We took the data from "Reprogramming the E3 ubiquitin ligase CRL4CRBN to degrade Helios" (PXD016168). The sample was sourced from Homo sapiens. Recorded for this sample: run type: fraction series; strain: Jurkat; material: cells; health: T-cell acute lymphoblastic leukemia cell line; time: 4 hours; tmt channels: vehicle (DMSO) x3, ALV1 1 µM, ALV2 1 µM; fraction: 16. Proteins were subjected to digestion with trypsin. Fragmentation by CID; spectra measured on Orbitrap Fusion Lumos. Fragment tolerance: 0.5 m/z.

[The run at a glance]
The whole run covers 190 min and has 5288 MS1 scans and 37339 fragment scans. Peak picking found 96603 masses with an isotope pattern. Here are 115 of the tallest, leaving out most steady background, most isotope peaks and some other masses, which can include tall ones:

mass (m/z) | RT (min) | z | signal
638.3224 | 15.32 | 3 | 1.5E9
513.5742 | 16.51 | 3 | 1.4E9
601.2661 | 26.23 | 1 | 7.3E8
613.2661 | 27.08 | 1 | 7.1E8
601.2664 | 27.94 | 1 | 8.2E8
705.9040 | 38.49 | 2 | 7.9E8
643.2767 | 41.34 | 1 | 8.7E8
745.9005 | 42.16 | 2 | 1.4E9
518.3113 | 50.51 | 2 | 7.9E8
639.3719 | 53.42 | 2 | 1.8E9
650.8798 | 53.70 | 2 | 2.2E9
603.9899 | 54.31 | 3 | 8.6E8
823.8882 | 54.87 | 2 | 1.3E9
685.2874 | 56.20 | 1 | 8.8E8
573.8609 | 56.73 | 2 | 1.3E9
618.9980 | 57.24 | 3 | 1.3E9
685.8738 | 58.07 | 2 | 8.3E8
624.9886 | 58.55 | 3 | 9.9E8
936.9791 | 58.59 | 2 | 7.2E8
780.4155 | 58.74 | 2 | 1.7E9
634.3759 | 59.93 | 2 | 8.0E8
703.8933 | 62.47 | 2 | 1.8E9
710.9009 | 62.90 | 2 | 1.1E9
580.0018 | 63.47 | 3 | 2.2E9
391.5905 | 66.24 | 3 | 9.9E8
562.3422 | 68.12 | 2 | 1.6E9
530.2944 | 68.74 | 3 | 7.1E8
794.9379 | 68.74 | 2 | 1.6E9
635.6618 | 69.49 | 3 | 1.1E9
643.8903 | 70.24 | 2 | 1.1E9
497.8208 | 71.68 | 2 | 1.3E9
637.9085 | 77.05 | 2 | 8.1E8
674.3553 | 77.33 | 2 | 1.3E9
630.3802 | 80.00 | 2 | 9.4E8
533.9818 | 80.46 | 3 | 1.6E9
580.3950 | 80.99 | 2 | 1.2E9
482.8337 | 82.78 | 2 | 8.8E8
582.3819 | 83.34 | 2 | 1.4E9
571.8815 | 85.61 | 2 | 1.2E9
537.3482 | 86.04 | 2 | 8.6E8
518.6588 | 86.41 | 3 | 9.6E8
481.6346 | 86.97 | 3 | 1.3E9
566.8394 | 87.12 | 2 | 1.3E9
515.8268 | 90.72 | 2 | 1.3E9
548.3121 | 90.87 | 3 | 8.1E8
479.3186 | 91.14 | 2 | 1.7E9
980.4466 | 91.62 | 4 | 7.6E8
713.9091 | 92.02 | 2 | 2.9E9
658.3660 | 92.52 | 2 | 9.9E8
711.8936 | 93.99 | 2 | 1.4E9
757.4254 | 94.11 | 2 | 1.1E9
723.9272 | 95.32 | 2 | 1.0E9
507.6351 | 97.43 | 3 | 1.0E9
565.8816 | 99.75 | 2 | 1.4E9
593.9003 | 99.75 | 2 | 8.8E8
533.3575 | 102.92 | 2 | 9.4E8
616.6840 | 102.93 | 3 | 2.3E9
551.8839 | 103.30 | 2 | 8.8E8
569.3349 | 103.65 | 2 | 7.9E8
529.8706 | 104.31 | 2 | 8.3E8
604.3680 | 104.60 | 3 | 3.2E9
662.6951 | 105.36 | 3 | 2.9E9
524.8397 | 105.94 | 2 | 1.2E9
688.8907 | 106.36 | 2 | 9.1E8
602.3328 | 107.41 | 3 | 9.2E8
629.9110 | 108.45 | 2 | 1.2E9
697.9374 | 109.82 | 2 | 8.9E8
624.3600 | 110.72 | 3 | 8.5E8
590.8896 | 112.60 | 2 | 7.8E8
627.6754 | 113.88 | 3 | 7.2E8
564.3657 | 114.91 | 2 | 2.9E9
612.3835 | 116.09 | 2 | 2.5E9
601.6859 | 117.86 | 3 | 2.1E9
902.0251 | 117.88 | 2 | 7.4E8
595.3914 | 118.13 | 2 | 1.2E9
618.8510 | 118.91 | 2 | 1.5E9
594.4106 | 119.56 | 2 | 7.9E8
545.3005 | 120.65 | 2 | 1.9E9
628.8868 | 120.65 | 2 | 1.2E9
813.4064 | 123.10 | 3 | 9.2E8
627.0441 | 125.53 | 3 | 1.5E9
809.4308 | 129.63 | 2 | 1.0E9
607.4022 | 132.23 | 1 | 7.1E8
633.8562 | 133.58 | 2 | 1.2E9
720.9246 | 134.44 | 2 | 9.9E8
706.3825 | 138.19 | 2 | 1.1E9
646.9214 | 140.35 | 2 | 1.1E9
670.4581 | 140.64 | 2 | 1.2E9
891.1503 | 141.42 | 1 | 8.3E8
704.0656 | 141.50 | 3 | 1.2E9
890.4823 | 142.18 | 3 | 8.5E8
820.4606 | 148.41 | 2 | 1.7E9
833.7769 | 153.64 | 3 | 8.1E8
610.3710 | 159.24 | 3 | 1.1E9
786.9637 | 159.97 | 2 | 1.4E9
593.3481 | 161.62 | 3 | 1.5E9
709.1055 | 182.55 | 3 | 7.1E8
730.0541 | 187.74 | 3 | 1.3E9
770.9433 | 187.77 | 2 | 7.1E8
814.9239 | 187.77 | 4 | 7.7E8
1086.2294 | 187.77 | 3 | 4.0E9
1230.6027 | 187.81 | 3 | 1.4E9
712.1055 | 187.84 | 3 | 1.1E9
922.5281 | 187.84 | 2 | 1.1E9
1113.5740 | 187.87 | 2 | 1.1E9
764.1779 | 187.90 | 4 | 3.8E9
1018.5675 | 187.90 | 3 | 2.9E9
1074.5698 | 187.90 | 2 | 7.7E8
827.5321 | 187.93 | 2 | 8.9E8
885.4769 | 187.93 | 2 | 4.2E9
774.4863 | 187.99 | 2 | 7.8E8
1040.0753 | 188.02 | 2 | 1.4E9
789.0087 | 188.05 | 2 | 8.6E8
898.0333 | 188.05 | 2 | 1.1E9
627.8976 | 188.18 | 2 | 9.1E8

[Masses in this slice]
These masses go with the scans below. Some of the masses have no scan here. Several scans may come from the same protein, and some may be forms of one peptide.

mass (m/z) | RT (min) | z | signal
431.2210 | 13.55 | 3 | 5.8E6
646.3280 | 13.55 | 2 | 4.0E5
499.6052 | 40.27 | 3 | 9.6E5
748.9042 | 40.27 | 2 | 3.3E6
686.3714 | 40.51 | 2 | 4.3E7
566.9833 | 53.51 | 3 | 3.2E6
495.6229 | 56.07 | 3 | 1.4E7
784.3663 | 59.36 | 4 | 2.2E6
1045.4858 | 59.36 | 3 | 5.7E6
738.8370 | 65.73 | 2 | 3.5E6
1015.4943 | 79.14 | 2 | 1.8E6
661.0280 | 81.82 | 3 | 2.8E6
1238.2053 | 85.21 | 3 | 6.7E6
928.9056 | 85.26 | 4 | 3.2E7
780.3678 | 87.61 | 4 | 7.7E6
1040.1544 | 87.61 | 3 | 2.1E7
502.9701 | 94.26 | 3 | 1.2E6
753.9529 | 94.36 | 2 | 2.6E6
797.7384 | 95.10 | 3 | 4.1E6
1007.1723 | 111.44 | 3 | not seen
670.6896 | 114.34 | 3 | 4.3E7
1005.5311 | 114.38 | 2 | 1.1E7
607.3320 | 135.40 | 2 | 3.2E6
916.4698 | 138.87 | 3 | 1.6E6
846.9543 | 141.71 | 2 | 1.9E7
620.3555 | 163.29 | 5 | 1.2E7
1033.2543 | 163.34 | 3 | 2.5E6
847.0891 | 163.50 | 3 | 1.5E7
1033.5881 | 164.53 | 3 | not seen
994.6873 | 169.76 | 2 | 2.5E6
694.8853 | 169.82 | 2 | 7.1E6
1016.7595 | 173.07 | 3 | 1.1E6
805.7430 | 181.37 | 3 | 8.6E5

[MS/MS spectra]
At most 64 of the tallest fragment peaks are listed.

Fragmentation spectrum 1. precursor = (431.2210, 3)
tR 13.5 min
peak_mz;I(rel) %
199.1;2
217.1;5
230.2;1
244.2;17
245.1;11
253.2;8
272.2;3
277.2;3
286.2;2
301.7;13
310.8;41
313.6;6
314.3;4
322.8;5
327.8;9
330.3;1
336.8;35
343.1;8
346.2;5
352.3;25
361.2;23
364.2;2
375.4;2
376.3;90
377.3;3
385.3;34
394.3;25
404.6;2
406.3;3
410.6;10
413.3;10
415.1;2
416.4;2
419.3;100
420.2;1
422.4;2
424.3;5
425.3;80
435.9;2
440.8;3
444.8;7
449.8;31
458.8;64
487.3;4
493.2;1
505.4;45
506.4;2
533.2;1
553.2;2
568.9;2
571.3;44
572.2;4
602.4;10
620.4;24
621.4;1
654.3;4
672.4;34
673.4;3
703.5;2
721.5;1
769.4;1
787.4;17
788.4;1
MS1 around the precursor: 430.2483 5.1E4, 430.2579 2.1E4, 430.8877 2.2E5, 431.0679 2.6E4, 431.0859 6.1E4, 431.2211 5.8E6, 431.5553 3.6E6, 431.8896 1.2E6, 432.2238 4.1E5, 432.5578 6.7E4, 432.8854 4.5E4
Possible sequences:
1) HQGTFTDEK(tmt) (0.99)
Peak assignments: 376.3: y1, 425.3: p-18(3+), 458.8: b8(2+), 505.4: y2, 571.3: b5, 310.8: y3(2+), 336.8: b6(2+), 385.3: b7-18(2+), 672.4: b6, 449.8: b8-18(2+), 394.3: b7(2+), 352.3: y4-18(2+), 620.4: y3, 361.2: y4(2+), 787.4: b7, 602.4: y3-18, 327.8: b6-18(2+), 253.2: y2(2+), 424.3: b4, 654.3: b6-18, 487.3: y2-18, 572.2: b5 13C, 377.3: y1 13C, 673.4: b6 13C, 277.2: b5-18(2+), 406.3: b4-18, 506.4: y2 13C, 721.5: y4, 621.4: y3 13C, 788.4: b7 13C

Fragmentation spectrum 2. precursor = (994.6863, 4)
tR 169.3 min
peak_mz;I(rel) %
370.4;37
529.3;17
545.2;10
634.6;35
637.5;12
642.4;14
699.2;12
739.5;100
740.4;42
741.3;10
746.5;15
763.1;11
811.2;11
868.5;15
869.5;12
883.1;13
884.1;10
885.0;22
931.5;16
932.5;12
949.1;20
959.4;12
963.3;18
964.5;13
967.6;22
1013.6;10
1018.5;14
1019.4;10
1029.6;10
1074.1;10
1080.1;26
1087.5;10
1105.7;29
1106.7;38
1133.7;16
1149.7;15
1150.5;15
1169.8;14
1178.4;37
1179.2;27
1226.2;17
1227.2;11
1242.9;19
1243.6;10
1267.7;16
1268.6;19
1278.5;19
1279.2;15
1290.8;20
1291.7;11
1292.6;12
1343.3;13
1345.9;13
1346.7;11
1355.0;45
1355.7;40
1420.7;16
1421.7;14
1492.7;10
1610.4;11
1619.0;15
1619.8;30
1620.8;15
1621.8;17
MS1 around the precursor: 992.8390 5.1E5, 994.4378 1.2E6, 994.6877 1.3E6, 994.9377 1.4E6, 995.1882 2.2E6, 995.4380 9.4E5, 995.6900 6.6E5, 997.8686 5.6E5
Possible sequences:
1) (tmt)-SPESDWSSWEAEGSWEQGWQ(deam)EPSSQEPPPDGTR (0.25)
2) (tmt)-SPESDWSSWEAEGSWEQGWQEPSSQEPPPDGTR via the M+1 peak (0.25)
3) (tmt)-SPESDWSSWEAEGSWEQGWQEPSSQ(deam)EPPPDGTR (0.25)
4) (tmt)-SPESDWSSWEAEGSWEQ(deam)GWQEPSSQEPPPDGTR (0.20)
Peak assignments, taking the likeliest candidate: 739.5: y7, 1355.0: b21(2+), 740.4: y7 13C, 1106.7: y19(2+), 370.4: y7(2+), 1178.4: y21(2+), 634.6: y12(2+), 1105.7: b8, 885.0: y16(2+), 1290.8: b20(2+), 949.1: y17(2+), 1278.5: y23(2+), 1226.2: b19(2+), 1420.7: b10, 931.5: b6, 1267.7: y12, 868.5: y8, 1421.7: b10 13C, 1018.5: b7, 642.4: y6, 1343.3: y24(2+), 699.2: y13(2+), 1610.4: b26-18(2+), 545.2: y5, 1087.5: b8-18, 1019.4: b7 13C, 1013.6: y18(2+)

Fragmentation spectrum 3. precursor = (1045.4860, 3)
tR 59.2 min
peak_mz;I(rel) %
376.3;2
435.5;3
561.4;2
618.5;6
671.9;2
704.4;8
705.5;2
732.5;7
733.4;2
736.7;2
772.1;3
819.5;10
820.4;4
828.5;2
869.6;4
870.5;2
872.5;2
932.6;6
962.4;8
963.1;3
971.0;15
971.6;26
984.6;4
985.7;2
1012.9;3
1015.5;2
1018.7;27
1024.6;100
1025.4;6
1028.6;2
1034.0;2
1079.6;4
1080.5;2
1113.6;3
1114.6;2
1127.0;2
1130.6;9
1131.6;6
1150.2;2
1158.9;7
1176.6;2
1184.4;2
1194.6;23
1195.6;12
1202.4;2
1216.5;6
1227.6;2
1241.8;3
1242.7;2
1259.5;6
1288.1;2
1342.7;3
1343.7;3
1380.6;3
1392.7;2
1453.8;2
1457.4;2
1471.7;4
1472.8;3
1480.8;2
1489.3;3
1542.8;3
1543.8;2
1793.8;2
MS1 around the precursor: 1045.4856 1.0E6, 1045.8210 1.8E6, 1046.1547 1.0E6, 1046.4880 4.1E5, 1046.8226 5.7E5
Possible sequences:
1) (tmt)-GC(cam)AADDIM(ox)DPTSLAETQEDHNGGQK(tmt) (0.99)
Peak assignments: 1194.6: b9, 971.0: y16(2+), 1195.6: b9 13C, 819.5: b6, 962.4: y16-18(2+) or y16-17(2+), 704.4: b5, 1158.9: y19(2+), 732.5: y5, 932.6: b7, 618.5: y4, 869.6: y6, 984.6: y7, 1079.6: b8, 1471.7: y11, 820.4: b6 13C, 1342.7: y10, 1542.8: y12, 1113.6: y8, 435.5: y6(2+), 772.1: y12(2+), 1241.8: y9, 1472.8: y11 13C, 1343.7: y10 13C, 1543.8: y12 13C, 828.5: y13(2+), 1080.5: b8 13C, 733.4: y5 13C, 1114.6: y8 13C, 985.7: y7 13C, 705.5: b5 13C, 671.9: y10(2+), 1453.8: y11-18, 561.4: y3, 1392.7: b11, 870.5: y6 13C, 1242.7: y9 13C

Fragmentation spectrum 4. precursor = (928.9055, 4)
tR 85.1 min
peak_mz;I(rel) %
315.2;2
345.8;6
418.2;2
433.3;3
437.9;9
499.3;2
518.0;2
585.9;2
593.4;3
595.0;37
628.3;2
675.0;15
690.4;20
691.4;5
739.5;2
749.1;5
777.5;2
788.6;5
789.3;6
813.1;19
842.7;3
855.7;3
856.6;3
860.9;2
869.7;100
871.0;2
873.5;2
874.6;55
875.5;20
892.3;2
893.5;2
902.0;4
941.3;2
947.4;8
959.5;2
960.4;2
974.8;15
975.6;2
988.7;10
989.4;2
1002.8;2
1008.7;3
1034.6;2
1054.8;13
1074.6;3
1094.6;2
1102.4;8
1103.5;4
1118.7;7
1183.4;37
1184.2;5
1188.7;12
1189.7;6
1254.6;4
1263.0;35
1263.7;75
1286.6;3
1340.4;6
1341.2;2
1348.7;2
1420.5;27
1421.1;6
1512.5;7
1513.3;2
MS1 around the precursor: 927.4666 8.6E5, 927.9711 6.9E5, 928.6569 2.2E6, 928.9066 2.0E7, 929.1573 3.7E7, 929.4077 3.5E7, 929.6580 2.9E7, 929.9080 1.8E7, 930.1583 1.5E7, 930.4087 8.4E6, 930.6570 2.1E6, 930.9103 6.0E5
Possible sequences:
1) (tmt)-C(cam)NVC(cam)EC(cam)HSGYQLPLC(cam)QEC(cam)PGC(cam)PSPC(cam)GK(tmt) (0.99)
Peak assignments: 869.7: b12(2+), 874.6: y6, 595.0: y9(2+), 1183.4: b17(2+), 1263.0: b18(2+) or y20(2+), 1420.5: b21(2+), 690.4: y4, 875.5: y6 13C, 813.1: b11(2+), 675.0: y10(2+), 974.8: b14(2+), 1054.8: b15(2+), 1188.7: y9, 988.7: y15(2+), 437.9: y6(2+), 1512.5: b23(2+), 1118.7: b16(2+), 345.8: y4(2+), 1340.4: b20(2+), 749.1: b10(2+), 691.4: y4 13C, 433.3: y2, 593.4: y3, 1074.6: y8-17, 739.5: y11(2+), 1034.6: y7, 1348.7: y10, 777.5: y5

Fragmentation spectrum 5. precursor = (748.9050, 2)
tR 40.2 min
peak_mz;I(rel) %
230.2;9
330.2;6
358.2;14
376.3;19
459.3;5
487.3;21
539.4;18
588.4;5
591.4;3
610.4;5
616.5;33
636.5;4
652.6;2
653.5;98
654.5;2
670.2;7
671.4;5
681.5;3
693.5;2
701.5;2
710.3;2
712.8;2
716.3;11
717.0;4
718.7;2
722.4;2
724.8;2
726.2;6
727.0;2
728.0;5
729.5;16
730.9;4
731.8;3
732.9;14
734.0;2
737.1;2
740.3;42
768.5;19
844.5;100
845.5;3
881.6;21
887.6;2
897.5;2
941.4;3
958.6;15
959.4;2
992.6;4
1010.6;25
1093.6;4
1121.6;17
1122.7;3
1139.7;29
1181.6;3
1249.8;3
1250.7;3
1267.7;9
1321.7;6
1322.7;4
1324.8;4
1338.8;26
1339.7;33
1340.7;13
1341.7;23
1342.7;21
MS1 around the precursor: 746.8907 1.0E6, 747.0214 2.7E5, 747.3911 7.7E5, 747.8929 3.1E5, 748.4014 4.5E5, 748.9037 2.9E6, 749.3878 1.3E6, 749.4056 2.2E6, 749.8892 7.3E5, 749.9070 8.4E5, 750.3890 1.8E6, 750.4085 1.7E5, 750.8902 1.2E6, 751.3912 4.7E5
Possible sequences:
1) (tmt)-QEEIDNYK(tmt) (0.99)
Peak assignments: 844.5: b5, 653.5: y3, 740.3: p-18(2+), 616.5: b3, 1139.7: y7, 1010.6: y6, 487.3: b2, 881.6: y5, 768.5: y4, 376.3: y1, 539.4: y2, 1121.6: b7, 729.5: b4, 958.6: b6, 358.2: b1, 330.2: a1, 459.3: a2, 588.4: a3, 636.5: y3-17, 992.6: y6-18, 1093.6: a7, 845.5: b5 13C, 941.4: b6-17, 701.5: a4, 654.5: y3 13C, 959.4: b6 13C

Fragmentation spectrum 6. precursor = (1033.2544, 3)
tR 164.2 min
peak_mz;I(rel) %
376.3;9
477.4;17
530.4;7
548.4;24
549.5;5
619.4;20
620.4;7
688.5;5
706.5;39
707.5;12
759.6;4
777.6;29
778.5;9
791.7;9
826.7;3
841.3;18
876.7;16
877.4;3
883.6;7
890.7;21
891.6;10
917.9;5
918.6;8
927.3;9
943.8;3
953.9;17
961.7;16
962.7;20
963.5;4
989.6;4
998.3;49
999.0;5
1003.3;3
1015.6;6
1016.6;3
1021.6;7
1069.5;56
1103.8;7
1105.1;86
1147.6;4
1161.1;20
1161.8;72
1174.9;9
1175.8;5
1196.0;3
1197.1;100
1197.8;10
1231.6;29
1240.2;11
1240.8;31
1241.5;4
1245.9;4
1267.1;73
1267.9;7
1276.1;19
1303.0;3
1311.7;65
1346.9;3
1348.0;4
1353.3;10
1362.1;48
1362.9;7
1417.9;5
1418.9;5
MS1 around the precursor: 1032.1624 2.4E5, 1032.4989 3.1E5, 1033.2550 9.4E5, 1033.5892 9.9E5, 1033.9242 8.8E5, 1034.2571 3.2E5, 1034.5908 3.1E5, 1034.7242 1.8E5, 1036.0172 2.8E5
Possible sequences:
1) (tmt)-K(tmt)VEHEISEGNVATAAAAALASAATK(tmt) (0.99)
Peak assignments: 1197.1: b20(2+), 1105.1: b18(2+), 1069.5: b17(2+), 998.3: b15(2+), 1362.1: b24(2+), 706.5: y5, 777.6: y6, 548.4: y3, 890.7: y7, 1161.1: b19(2+), 619.4: y4, 962.7: b14(2+), 1276.1: b22(2+), 841.3: b11(2+), 477.4: y2, 961.7: y8, 876.7: b12(2+), 707.5: y5 13C, 1240.2: b21(2+), 1197.8: y23-18(2+), 891.6: y7 13C, 927.3: b13(2+), 778.5: y6 13C, 791.7: b10(2+), 376.3: y1, 1174.9: y11, 620.4: y4 13C, 1103.8: y10, 530.4: y3-18, 1015.6: y9-17, 688.5: y5-18, 1175.8: y11 13C, 549.5: y3 13C, 1417.9: y14, 1418.9: y14 13C, 1245.9: y12, 1346.9: y13, 1016.6: y9-17 13C

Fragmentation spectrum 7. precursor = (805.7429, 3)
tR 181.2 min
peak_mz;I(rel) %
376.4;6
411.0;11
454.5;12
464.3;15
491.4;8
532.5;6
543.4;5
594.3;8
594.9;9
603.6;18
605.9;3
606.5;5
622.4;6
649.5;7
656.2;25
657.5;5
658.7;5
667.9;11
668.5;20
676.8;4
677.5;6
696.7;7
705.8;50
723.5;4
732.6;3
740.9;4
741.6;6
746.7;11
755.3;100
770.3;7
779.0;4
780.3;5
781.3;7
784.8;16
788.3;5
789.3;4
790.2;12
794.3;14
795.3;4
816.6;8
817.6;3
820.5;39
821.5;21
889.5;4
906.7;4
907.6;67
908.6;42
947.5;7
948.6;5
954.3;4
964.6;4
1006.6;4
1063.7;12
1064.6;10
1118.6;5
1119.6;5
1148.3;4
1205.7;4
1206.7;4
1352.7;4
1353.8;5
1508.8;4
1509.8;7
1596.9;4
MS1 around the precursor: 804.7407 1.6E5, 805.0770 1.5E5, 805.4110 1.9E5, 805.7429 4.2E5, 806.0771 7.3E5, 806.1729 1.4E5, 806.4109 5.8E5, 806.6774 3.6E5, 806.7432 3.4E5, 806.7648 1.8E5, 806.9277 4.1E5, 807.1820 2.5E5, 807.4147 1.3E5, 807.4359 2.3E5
Possible sequences:
1) (tmt)-AEILC(cam)MGNSFGVSPTMDK(tmt) (0.99)
Peak assignments: 755.3: b12(2+), 907.6: y6, 705.8: b11(2+), 908.6: y6 13C, 820.5: y5, 821.5: y5 13C, 603.6: b9(2+), 454.5: y6(2+), 1063.7: y8, 667.9: b10-18(2+), 411.0: y5(2+), 491.4: y2, 816.6: b5, 649.5: y10(2+), 947.5: b6, 532.5: y8(2+), 622.4: y3, 376.4: y1, 1118.6: b8, 948.6: b6 13C, 543.4: b3, 1205.7: b9, 1508.8: b12, 676.8: b10(2+), 1206.7: b9 13C, 723.5: y4, 1006.6: y7, 1352.7: b10, 817.6: b5 13C, 605.9: y9(2+)

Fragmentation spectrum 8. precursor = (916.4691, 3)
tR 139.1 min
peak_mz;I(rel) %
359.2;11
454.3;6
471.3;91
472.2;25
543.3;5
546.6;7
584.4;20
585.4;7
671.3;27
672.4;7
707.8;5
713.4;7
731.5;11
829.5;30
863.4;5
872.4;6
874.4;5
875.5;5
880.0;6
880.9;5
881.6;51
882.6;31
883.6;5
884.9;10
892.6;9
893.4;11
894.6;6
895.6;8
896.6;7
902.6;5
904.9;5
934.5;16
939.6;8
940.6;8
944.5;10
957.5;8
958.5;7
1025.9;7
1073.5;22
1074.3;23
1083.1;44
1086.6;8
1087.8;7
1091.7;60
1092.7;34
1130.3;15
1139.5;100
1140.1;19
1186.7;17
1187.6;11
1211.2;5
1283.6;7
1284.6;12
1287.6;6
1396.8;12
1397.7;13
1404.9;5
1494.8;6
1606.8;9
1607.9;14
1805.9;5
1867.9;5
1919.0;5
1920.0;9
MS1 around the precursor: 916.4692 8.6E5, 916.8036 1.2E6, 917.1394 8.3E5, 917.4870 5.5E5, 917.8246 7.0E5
Possible sequences:
1) (tmt)-EPSQPLPLPSEGSLEDEELPAQR (0.99)
Peak assignments: 1139.5: b19(2+), 471.3: y4, 1091.7: b8, 881.6: b6, 1092.7: b8 13C, 882.6: b6 13C, 671.3: b4, 472.2: y4 13C, 1073.5: b18-18(2+) or b8-18, 584.4: y5, 1130.3: b19-18(2+), 731.5: b12(2+), 359.2: b1, 944.5: b16-18(2+), 957.5: y8, 1086.6: y9, 585.4: y5 13C, 713.4: y6, 454.3: y4-17, 1404.9: b11, 543.3: b3

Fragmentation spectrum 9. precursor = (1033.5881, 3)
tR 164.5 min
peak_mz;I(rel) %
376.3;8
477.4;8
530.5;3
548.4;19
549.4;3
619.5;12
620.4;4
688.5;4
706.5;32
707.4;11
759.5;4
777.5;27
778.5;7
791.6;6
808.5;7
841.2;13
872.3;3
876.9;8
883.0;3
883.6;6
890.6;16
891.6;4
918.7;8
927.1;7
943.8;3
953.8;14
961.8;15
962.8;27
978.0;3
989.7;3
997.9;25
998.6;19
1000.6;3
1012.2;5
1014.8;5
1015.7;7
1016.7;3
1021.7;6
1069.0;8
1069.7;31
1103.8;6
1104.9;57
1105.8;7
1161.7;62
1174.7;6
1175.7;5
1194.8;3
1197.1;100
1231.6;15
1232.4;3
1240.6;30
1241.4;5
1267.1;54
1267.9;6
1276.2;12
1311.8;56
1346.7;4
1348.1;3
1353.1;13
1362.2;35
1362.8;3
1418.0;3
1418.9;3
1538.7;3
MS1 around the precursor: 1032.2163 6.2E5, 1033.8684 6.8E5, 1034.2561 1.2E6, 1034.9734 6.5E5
Compared with scan 6, the neutral mass is about 1.00 Da heavier. Recurring here: that scan's y4, y5, y6, y7, y8, y10, y11 and y14.
Possible sequences:
1) (tmt)-K(tmt)VEHEISEGN(deam)VATAAAAALASAATK(tmt) (0.80)
2) (tmt)-K(tmt)VEHEISEGNVATAAAAALASAATK(tmt) via the M+1 peak (0.05)
Peak assignments, taking the likeliest candidate: 1197.1: b20(2+), 1161.7: b19(2+), 1104.9: b18(2+), 1311.8: b23(2+), 1362.2: b24(2+), 706.5: y5, 1069.7: b17(2+), 1240.6: b21(2+), 777.5: y6, 962.8: b14(2+), 548.4: y3, 998.6: b15(2+), 890.6: y7, 961.8: y8, 1231.6: b21-18(2+), 619.5: y4, 1276.2: b22(2+), 707.4: y5 13C, 477.4: y2, 376.3: y1, 1015.7: y9-17, 778.5: y6 13C, 1174.7: y11, 1103.8: y10, 1175.7: y11 13C, 688.5: y5-18, 620.4: y4 13C, 891.6: y7 13C, 530.5: y3-18, 1194.8: b6, 1418.0: y14, 1000.6: y20-18(2+), 549.4: y3 13C, 1016.7: y9-17 13C, 1418.9: y14 13C, 989.7: b15-18(2+)

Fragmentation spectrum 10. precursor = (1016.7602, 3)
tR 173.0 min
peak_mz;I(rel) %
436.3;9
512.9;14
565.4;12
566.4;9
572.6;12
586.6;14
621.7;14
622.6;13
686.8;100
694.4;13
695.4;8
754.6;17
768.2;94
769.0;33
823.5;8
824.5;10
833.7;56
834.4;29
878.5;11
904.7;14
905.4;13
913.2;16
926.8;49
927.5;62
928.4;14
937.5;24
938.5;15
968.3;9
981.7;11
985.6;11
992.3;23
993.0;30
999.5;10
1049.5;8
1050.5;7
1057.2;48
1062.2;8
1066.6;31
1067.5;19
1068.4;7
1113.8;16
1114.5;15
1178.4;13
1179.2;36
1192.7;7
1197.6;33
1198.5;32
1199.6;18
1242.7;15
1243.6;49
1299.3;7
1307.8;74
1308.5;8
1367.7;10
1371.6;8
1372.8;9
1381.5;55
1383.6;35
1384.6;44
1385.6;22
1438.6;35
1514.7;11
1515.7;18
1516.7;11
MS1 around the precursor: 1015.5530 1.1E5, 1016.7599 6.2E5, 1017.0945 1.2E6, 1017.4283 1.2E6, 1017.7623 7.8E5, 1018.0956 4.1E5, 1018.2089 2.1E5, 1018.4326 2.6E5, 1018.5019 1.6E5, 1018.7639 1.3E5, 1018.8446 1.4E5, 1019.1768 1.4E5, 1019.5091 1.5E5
Possible sequences:
1) (tmt)-SHEDDNPFAEYMWMENEEEFNR (0.99)
Peak assignments: 686.8: b10(2+), 768.2: b11(2+), 927.5: b6, 833.7: b12(2+), 926.8: b13(2+), 1383.6: y10, 1197.6: y9, 1066.6: y8, 937.5: y7, 992.3: b14(2+), 1067.5: y8 13C, 1113.8: b16(2+), 1242.7: b18(2+) or b9, 938.5: y7 13C, 586.6: b8(2+), 512.9: b7(2+), 928.4: b6 13C, 1178.4: b17(2+), 694.4: y5, 565.4: y4, 1514.7: y11, 824.5: b12-18(2+), 436.3: y3, 823.5: y6, 1049.5: y8-17, 1371.6: b10 or b20-18(2+), 695.4: y5 13C

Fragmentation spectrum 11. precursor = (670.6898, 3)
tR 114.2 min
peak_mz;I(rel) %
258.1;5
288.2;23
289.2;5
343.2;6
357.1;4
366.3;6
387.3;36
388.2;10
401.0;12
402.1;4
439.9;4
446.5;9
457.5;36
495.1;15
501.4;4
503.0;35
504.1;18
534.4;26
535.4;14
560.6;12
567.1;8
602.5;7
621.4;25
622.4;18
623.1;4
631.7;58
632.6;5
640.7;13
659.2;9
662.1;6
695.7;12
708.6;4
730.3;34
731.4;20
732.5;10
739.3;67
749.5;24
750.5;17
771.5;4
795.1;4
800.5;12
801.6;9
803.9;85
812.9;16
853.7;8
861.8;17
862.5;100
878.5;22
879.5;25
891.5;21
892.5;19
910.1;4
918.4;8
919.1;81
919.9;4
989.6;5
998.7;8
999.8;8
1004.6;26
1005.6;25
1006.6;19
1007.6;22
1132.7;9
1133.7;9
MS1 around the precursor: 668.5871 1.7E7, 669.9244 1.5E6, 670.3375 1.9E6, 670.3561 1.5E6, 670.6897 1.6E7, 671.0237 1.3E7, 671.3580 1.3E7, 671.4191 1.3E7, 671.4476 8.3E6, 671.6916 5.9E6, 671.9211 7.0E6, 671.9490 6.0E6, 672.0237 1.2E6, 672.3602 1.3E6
Possible sequences:
1) (tmt)-VTATEC(cam)IQEQSFVIR (0.99)
Peak assignments: 739.3: b11(2+), 631.7: b9(2+), 387.3: y3, 503.0: b7(2+), 1004.6: b7, 534.4: y4, 621.4: y5, 749.5: y6, 288.2: y2, 878.5: y7, 891.5: b6, 640.7: y10(2+), 560.6: y9(2+), 388.2: y3 13C, 446.5: b6(2+), 1132.7: b8, 567.1: b8(2+), 602.5: b4, 989.6: y8-17, 439.9: y7(2+), 501.4: b3

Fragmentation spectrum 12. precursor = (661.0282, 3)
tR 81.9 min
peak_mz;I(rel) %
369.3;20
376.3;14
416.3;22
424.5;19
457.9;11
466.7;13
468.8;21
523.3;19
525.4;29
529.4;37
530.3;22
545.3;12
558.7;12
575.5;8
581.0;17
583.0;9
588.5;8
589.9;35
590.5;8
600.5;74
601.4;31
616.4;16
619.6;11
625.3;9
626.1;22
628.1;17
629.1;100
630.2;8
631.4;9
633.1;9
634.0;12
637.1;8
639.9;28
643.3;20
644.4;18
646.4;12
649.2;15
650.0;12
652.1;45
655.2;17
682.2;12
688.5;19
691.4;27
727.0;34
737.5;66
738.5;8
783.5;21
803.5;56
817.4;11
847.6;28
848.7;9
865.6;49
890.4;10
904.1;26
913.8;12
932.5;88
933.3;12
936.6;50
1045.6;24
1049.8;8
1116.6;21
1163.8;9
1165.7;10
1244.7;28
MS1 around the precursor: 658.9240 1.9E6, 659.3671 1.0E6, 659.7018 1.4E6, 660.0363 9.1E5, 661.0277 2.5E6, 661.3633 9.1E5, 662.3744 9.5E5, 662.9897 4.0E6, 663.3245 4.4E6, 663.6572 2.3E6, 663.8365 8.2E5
Possible sequences: none found

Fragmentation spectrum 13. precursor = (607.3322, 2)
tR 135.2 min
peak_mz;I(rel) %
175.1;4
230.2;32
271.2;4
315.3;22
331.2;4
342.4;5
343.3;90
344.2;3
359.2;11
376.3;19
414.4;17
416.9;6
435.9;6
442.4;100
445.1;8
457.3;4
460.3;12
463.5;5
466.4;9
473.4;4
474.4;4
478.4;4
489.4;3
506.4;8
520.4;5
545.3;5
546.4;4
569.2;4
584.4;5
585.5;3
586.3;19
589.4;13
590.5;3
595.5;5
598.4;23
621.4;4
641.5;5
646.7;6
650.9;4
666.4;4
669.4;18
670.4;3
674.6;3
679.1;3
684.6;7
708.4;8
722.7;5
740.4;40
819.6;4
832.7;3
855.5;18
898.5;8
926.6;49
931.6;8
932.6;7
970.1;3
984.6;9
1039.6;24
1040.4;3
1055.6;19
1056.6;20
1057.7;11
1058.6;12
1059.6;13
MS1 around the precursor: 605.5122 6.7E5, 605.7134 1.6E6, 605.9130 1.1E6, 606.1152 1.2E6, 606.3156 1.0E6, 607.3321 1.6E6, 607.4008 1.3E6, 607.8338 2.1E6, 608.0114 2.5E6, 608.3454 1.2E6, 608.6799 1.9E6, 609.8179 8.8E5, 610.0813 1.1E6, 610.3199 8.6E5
Possible sequences:
1) (tmt)-EFYAWIR (0.99)
Peak assignments: 926.6: b5, 740.4: b4, 1039.6: b6, 598.4: p-18(2+), 669.4: b3, 855.5: y6, 359.2: b1, 708.4: y5, 898.5: a5, 506.4: b2, 641.5: a3, 545.3: y4, 331.2: a1, 457.3: y3-17, 271.2: y2-17, 478.4: a2, 175.1: y1, 670.4: b3 13C, 1040.4: b6 13C

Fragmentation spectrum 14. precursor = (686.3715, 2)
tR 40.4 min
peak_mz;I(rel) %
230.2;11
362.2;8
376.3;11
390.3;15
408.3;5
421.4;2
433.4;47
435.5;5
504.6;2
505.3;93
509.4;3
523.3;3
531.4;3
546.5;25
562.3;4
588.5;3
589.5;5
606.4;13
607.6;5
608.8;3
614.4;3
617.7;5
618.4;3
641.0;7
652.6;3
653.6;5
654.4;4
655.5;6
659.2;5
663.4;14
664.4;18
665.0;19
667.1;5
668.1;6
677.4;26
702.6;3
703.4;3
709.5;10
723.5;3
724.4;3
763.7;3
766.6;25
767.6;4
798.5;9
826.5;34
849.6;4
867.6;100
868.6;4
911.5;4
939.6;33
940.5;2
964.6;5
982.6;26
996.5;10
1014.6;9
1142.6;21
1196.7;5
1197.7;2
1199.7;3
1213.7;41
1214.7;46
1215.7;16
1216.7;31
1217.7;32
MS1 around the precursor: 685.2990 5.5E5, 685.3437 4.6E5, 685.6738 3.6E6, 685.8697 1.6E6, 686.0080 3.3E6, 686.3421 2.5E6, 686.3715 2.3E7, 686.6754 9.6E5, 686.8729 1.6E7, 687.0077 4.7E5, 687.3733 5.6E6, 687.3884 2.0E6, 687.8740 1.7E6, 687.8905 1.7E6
Possible sequences:
1) (tmt)-C(cam)DTGYIGK(tmt) (0.99)
Peak assignments: 867.6: y6, 505.3: b2, 433.4: y2, 826.5: b5, 939.6: b6, 982.6: y7, 677.4: p-18(2+), 546.5: y3, 766.6: y5, 390.3: b1, 663.4: b4, 606.4: b3, 376.3: y1, 996.5: b7, 709.5: y4, 798.5: a5, 362.2: a1, 964.6: y7-18, 911.5: a6, 767.6: y5 13C, 849.6: y6-18, 868.6: y6 13C, 940.5: b6 13C

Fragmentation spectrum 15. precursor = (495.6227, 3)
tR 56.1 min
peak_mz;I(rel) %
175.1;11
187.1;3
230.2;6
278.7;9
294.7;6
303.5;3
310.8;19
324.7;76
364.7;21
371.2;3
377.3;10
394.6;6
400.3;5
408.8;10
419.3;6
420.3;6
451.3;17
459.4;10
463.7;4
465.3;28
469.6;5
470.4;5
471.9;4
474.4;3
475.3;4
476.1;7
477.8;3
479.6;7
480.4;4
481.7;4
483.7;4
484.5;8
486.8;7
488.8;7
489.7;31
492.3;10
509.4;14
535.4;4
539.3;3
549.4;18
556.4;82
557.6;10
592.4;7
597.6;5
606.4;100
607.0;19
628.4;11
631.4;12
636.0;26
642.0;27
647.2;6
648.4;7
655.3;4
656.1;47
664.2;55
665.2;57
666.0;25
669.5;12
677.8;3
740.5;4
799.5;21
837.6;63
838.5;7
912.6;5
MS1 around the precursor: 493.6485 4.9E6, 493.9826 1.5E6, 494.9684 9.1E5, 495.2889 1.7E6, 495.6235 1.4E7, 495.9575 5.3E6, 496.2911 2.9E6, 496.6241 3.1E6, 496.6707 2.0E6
Possible sequences:
1) (tmt)-FDRPALPANVR (0.99)
Peak assignments: 606.4: b9(2+), 556.4: y5, 324.7: b3(2+), 837.6: y8, 656.1: b10(2+), 489.7: p-18(3+), 465.3: b6(2+), 799.5: b5-17, 549.4: b8(2+), 631.4: b3-17, 669.5: y6, 175.1: y1, 459.4: y4, 557.6: y5 13C, 377.3: b1, 408.8: b5(2+), 492.3: b2, 278.7: y5(2+), 648.4: b3, 838.5: y8 13C, 419.3: y8(2+), 230.2: y4(2+), 912.6: b6-17, 740.5: y7, 539.3: y5-17, 474.4: b2-18

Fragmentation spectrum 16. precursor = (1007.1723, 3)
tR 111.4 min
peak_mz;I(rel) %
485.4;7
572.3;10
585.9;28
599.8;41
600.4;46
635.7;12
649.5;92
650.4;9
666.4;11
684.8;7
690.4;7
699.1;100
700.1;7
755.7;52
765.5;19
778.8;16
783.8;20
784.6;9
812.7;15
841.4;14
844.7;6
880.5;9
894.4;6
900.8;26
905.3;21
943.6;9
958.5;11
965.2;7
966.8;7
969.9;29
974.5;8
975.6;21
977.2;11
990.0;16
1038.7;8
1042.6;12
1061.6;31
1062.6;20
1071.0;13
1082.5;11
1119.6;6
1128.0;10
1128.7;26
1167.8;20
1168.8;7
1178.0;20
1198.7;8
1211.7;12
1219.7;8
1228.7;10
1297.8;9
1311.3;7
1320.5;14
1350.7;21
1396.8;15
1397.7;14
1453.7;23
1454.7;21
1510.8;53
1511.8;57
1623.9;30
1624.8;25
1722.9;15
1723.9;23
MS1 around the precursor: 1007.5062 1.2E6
Possible sequences:
1) (tmt)-AALSPNYDHVVLGGGQEAMDVTTTSTR (0.99)
Peak assignments: 699.1: y13(2+) or b11(2+), 649.5: b10(2+), 1511.8: y15 13C, 1510.8: y15, 755.7: b12(2+) or y15(2+), 599.8: b9(2+), 1061.6: b8, 1623.9: y16, 969.9: b17(2+), 1624.8: y16 13C, 1453.7: y14, 905.3: b16(2+), 1454.7: y14 13C, 1178.0: b21(2+), 1062.6: b8 13C, 765.5: y7, 1396.8: y13 or b11, 1722.9: y17, 812.7: b14(2+) or y16(2+), 841.4: b15(2+), 1071.0: b19(2+), 1211.7: y11, 1082.5: y10, 666.4: y6, 1128.0: b20(2+), 572.3: b4, 880.5: y8, 1297.8: b10, 1198.7: b9, 485.4: b3

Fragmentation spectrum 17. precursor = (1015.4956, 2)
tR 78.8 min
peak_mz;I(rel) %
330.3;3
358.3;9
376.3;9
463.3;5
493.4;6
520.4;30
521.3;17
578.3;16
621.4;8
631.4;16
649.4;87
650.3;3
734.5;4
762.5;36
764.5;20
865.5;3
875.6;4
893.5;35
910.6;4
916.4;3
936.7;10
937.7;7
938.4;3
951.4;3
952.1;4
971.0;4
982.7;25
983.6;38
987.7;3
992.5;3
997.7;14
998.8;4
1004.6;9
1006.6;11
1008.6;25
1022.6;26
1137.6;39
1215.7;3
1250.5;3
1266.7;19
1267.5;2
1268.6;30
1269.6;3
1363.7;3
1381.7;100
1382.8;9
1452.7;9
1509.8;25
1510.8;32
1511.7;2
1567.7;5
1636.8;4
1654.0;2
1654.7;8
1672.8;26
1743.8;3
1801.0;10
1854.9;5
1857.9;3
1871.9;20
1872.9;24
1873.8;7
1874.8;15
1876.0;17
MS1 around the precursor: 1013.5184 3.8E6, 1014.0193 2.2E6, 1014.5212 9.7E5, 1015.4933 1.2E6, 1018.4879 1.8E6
Possible sequences:
1) (tmt)-GAYGALMDEEDEGSK(tmt) (0.99)
Peak assignments: 1381.7: y10, 649.4: y4 or b5, 1137.6: y8, 762.5: b6, 893.5: y6 or b7, 1510.8: b12, 520.4: y3, 1268.6: y9, 1672.8: y13, 1022.6: y7, 1509.8: y12, 1008.6: b8, 764.5: y5, 1266.7: b10, 578.3: b4, 631.4: b5-18 or y4-18, 1006.6: p-18(2+), 1004.6: y7-18, 1382.8: y10 13C, 376.3: y1, 1452.7: y11, 358.3: b2, 1654.7: b14, 621.4: a5, 493.4: a3, 463.3: y2, 1567.7: b13, 734.5: a6, 1636.8: b14-18, 865.5: a7, 1250.5: y9-18, 330.3: a2, 1269.6: y9 13C, 1743.8: y14, 1511.7: b12 13C

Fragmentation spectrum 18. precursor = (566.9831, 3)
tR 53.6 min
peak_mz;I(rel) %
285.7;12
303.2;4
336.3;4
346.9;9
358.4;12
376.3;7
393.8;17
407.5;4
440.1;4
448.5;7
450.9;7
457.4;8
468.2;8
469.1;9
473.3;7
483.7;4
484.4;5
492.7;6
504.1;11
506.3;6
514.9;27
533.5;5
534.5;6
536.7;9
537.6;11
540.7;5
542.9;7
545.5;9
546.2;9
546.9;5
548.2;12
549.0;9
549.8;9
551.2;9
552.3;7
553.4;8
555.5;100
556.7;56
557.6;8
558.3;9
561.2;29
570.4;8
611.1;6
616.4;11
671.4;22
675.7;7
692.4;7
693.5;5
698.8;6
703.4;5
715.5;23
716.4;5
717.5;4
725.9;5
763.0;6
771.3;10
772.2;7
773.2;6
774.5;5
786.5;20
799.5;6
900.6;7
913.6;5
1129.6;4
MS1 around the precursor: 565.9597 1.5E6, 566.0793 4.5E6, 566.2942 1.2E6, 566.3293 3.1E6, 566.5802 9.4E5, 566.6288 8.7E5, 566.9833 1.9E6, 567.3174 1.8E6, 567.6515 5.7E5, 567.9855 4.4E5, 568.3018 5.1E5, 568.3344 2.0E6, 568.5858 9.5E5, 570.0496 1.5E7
Possible sequences:
1) (tmt)-GSLEVANQTPGLQR (0.99)
Peak assignments: 561.2: p-18(3+), 514.9: b8(2+), 715.5: b5, 671.4: y6, 786.5: b6, 393.8: b6(2+), 285.7: y5(2+), 358.4: b5(2+), 616.4: b4, 457.4: y8(2+), 553.4: y5-17, 570.4: y5, 900.6: b7, 473.3: y4, 450.9: b7(2+), 799.5: y7, 763.0: b13(2+), 716.4: b5 13C, 913.6: y8, 303.2: y2, 1129.6: b9

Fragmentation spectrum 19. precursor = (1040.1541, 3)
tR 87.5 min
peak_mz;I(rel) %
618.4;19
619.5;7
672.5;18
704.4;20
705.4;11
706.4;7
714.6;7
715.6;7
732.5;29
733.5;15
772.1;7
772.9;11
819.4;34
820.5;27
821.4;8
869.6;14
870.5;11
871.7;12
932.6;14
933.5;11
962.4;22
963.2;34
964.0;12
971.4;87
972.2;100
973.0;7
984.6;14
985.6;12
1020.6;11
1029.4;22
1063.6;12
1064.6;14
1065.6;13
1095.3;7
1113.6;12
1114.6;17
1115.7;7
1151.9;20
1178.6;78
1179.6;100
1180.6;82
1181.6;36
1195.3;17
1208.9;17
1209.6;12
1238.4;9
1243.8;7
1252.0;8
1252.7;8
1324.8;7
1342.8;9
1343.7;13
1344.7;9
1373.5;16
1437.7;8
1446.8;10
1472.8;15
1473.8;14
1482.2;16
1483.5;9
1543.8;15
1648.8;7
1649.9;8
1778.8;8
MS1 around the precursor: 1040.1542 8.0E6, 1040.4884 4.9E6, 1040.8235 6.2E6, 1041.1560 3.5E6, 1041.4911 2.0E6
Against scan 3, this peptide measures about 16.00 Da lighter. The peaks in common include that scan's y4, y5, y6, y7, y8, y10, y12(2+) and y16(2+). Moved by the same mass: scan 3's b8 to 1063.6, b9 to 1178.6.
Possible sequences:
1) (tmt)-GC(cam)AADDIMDPTSLAETQEDHNGGQK(tmt) (0.99)
Peak assignments: 971.4: y16(2+), 1178.6: b9, 819.4: b6, 732.5: y5, 704.4: b5, 618.4: y4, 733.5: y5 13C, 869.6: y6, 984.6: y7, 932.6: b7, 1113.6: y8, 1063.6: b8, 705.4: b5 13C, 1342.8: y10, 715.6: y5-17, 714.6: y5-18, 619.5: y4 13C, 772.1: y12(2+), 1324.8: y10-18

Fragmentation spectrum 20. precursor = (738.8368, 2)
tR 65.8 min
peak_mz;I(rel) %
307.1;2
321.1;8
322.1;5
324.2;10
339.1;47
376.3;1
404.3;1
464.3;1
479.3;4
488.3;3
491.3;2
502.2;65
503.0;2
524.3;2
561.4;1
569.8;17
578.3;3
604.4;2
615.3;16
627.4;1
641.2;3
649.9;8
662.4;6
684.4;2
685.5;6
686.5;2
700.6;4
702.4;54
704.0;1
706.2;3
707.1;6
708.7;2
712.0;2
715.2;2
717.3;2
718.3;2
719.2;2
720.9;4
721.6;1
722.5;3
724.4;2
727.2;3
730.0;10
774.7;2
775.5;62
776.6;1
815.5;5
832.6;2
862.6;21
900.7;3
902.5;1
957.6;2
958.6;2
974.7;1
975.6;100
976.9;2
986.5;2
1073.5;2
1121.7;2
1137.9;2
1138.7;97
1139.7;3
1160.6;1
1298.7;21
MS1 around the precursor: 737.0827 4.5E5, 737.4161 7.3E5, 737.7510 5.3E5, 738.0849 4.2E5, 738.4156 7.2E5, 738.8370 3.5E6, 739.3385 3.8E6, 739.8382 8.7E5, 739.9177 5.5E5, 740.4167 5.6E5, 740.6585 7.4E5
Possible sequences:
1) (tmt)-SSSGNISLYC(cam)C(cam) (0.99)
Peak assignments: 975.6: b8, 1138.7: b9, 502.2: y3, 775.5: b6, 702.4: y5, 339.1: y2, 1298.7: b10, 862.6: b7, 615.3: y4, 730.0: p-18(2+), 321.1: y2-18, 662.4: b5, 815.5: y6, 1139.7: b9 13C, 957.6: b8-18, 986.5: y8, 491.3: b3, 1121.7: b9-17, 776.6: b6 13C

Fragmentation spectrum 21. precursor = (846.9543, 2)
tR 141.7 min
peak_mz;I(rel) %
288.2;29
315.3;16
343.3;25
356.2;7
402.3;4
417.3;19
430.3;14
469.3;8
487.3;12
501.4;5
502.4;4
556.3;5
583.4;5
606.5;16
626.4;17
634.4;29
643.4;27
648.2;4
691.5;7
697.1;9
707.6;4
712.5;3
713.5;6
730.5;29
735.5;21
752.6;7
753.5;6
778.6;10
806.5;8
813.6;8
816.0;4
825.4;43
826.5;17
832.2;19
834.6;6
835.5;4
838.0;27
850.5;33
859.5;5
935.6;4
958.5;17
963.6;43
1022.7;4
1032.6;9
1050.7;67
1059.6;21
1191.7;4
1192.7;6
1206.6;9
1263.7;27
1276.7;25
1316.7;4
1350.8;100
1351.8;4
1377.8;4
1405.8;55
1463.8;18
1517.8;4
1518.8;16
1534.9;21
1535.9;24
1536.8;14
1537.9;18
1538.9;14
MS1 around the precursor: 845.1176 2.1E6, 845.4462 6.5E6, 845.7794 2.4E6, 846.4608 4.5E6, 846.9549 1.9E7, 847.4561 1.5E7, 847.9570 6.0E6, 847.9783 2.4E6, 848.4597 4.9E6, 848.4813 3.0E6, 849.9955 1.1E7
Possible sequences:
1) (tmt)-ISGFTDISPEELR (0.99)
Peak assignments: 1350.8: y12, 1050.7: b8, 1405.8: b11, 963.6: b7, 850.5: b6, 288.2: y2, 730.5: y6, 634.4: b4, 838.0: p-18(2+), 1263.7: y11, 643.4: y5, 343.3: b1, 1276.7: b10, 1059.6: y9, 735.5: b5, 417.3: y3, 626.4: y5-17, 958.5: y8, 606.5: a4, 1518.8: b12, 315.3: a1, 430.3: b2, 487.3: b3, 1206.6: y10, 1032.6: b8-18, 469.3: b3-18, 713.5: y6-17, 707.6: a5, 1022.7: a8, 1351.8: y12 13C, 402.3: a2, 1377.8: a11, 935.6: a7, 712.5: y6-18

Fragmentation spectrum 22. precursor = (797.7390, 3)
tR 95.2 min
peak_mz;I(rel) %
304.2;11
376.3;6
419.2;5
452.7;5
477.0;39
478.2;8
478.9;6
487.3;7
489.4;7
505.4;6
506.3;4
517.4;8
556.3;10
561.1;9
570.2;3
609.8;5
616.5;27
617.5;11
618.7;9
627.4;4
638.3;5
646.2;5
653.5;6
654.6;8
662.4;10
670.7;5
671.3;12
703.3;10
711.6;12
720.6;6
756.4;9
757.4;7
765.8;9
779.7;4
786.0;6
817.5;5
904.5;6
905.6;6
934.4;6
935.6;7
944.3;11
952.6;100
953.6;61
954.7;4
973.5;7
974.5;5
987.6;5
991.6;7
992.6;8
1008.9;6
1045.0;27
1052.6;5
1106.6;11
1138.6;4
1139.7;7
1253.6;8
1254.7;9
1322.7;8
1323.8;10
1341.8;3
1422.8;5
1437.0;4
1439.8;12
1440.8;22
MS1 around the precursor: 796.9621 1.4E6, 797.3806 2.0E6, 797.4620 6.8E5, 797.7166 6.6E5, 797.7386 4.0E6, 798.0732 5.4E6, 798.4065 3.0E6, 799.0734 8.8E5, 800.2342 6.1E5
Possible sequences:
1) (tmt)-SSIVSNSSFDSVPVSLHDER (0.99)
Peak assignments: 952.6: y8, 953.6: y8 13C, 477.0: y8(2+), 616.5: b4, 1439.8: b12, 711.6: b12-18(2+), 617.5: b4 13C, 304.2: y2, 556.3: y4, 703.3: b5, 756.4: y6, 517.4: b3, 1322.7: b11-18, 973.5: b8-18, 991.6: b8, 935.6: y8-17, 489.4: a3, 904.5: b7, 376.3: a2, 720.6: b12(2+), 934.4: y8-18, 817.5: b6, 1422.8: b12-17, 419.2: y3

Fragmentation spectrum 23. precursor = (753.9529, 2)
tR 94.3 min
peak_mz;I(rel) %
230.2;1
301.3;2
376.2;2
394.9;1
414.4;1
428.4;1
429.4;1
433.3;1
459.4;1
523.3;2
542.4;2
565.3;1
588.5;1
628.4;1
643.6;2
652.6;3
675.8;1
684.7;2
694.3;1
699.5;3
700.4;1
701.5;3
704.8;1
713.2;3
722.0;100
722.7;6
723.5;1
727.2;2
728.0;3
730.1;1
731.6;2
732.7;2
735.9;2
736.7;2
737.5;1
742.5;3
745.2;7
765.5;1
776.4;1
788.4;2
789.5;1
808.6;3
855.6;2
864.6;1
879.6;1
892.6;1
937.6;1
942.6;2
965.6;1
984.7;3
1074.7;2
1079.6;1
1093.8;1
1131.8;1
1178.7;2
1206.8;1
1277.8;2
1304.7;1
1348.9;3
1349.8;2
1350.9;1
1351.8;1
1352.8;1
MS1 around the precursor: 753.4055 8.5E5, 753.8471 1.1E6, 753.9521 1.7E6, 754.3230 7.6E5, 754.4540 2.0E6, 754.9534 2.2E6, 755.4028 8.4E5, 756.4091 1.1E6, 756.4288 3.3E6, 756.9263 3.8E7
Possible sequences:
1) (tmt)-ALQTVIEM(ox)K(tmt) (0.90)
Peak assignments: 745.2: p-18(2+), 984.7: b7, 742.5: b5, 652.6: y3

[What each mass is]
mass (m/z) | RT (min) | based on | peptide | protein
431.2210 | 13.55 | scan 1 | HQGTFTDEK(tmt) | SMARCC1
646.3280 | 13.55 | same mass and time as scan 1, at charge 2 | HQGTFTDEK(tmt) | SMARCC1
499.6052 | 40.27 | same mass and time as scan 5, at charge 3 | (tmt)-QEEIDNYK(tmt) | ERC1
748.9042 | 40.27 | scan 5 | (tmt)-QEEIDNYK(tmt) | ERC1
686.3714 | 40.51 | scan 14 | (tmt)-C(cam)DTGYIGK(tmt) | ITGB2
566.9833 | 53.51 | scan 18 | (tmt)-GSLEVANQTPGLQR | CHD6
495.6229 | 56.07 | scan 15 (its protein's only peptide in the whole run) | (tmt)-FDRPALPANVR | AKAP11 (rests on one peptide)
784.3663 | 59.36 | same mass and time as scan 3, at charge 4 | (tmt)-GC(cam)AADDIM(ox)DPTSLAETQEDHNGGQK(tmt) | ITGB2
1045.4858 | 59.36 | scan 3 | (tmt)-GC(cam)AADDIM(ox)DPTSLAETQEDHNGGQK(tmt) | ITGB2
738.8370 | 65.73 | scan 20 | (tmt)-SSSGNISLYC(cam)C(cam) | TPMT
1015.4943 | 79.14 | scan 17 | (tmt)-GAYGALMDEEDEGSK(tmt) | CHD6 (or a close relative)
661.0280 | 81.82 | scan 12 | unknown | -
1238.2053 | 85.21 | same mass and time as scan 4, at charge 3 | (tmt)-C(cam)NVC(cam)EC(cam)HSGYQLPLC(cam)QEC(cam)PGC(cam)PSPC(cam)GK(tmt) | ITGB2
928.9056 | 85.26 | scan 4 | (tmt)-C(cam)NVC(cam)EC(cam)HSGYQLPLC(cam)QEC(cam)PGC(cam)PSPC(cam)GK(tmt) | ITGB2
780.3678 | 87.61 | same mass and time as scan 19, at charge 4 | (tmt)-GC(cam)AADDIMDPTSLAETQEDHNGGQK(tmt) | ITGB2
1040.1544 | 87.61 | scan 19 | (tmt)-GC(cam)AADDIMDPTSLAETQEDHNGGQK(tmt) | ITGB2
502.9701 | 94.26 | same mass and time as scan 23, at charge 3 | (tmt)-ALQTVIEM(ox)K(tmt) | ERC1 (or a close relative)
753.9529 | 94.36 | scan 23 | (tmt)-ALQTVIEM(ox)K(tmt) | ERC1 (or a close relative)
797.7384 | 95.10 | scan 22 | (tmt)-SSIVSNSSFDSVPVSLHDER | RAPGEF2
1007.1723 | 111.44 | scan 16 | (tmt)-AALSPNYDHVVLGGGQEAMDVTTTSTR | EIF3I
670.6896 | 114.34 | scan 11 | (tmt)-VTATEC(cam)IQEQSFVIR | ITGB2
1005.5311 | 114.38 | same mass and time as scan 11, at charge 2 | (tmt)-VTATEC(cam)IQEQSFVIR | ITGB2
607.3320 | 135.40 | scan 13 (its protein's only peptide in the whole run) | (tmt)-EFYAWIR | ZSCAN25 (rests on one peptide)
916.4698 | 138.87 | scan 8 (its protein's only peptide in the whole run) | (tmt)-EPSQPLPLPSEGSLEDEELPAQR | SMURF1 (rests on one peptide)
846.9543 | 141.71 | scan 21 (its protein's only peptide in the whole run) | (tmt)-ISGFTDISPEELR | NUP42 (rests on one peptide)
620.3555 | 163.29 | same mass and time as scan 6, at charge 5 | (tmt)-K(tmt)VEHEISEGNVATAAAAALASAATK(tmt) | SMARCC1
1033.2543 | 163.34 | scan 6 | (tmt)-K(tmt)VEHEISEGNVATAAAAALASAATK(tmt) | SMARCC1
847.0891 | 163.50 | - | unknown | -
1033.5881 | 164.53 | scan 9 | (tmt)-K(tmt)VEHEISEGN(deam)VATAAAAALASAATK(tmt) (uncertain) | SMARCC1
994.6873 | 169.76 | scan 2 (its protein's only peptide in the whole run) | (tmt)-SPESDWSSWEAEGSWEQGWQ(deam)EPSSQEPPPDGTR (modification uncertain) | SCYL1 (rests on one peptide)
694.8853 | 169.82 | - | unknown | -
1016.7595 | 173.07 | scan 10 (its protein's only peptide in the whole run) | (tmt)-SHEDDNPFAEYMWMENEEEFNR | PAIP2 (rests on one peptide)
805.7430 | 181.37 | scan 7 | (tmt)-AEILC(cam)MGNSFGVSPTMDK(tmt) | RAPGEF2

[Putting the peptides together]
- Scans 1, 6 and 9: 2 peptides of SWI/SNF complex subunit SMARCC1 (SMARCC1, Q92922). These scans cover residues 191-199 and 856-880 of its 1105 residues.
- Scans 3, 4, 11, 14 and 19: 4 peptides of Integrin beta-2 (ITGB2, P05107). These scans cover residues 72-96, 415-429, 472-479 and 598-624 of its 769 residues.
- Scans 5 and 23: 2 peptides of ELKS/Rab6-interacting/CAST family member 1 (ERC1, Q8IUD2). These scans cover residues 379-387 and 644-651 of its 1116 residues. 1 of the peptides could also come from a close relative.
- Scans 7 and 22: 2 peptides of Rap guanine nucleotide exchange factor 2 (RAPGEF2, Q9Y4G8). These scans cover residues 190-207 and 1152-1171 of its 1499 residues.
- Scans 17 and 18: 2 peptides of Chromodomain-helicase-DNA-binding protein 6 (CHD6, Q8TD26). These scans cover residues 959-973 and 1915-1928 of its 2715 residues. 1 of the peptides could also come from a close relative.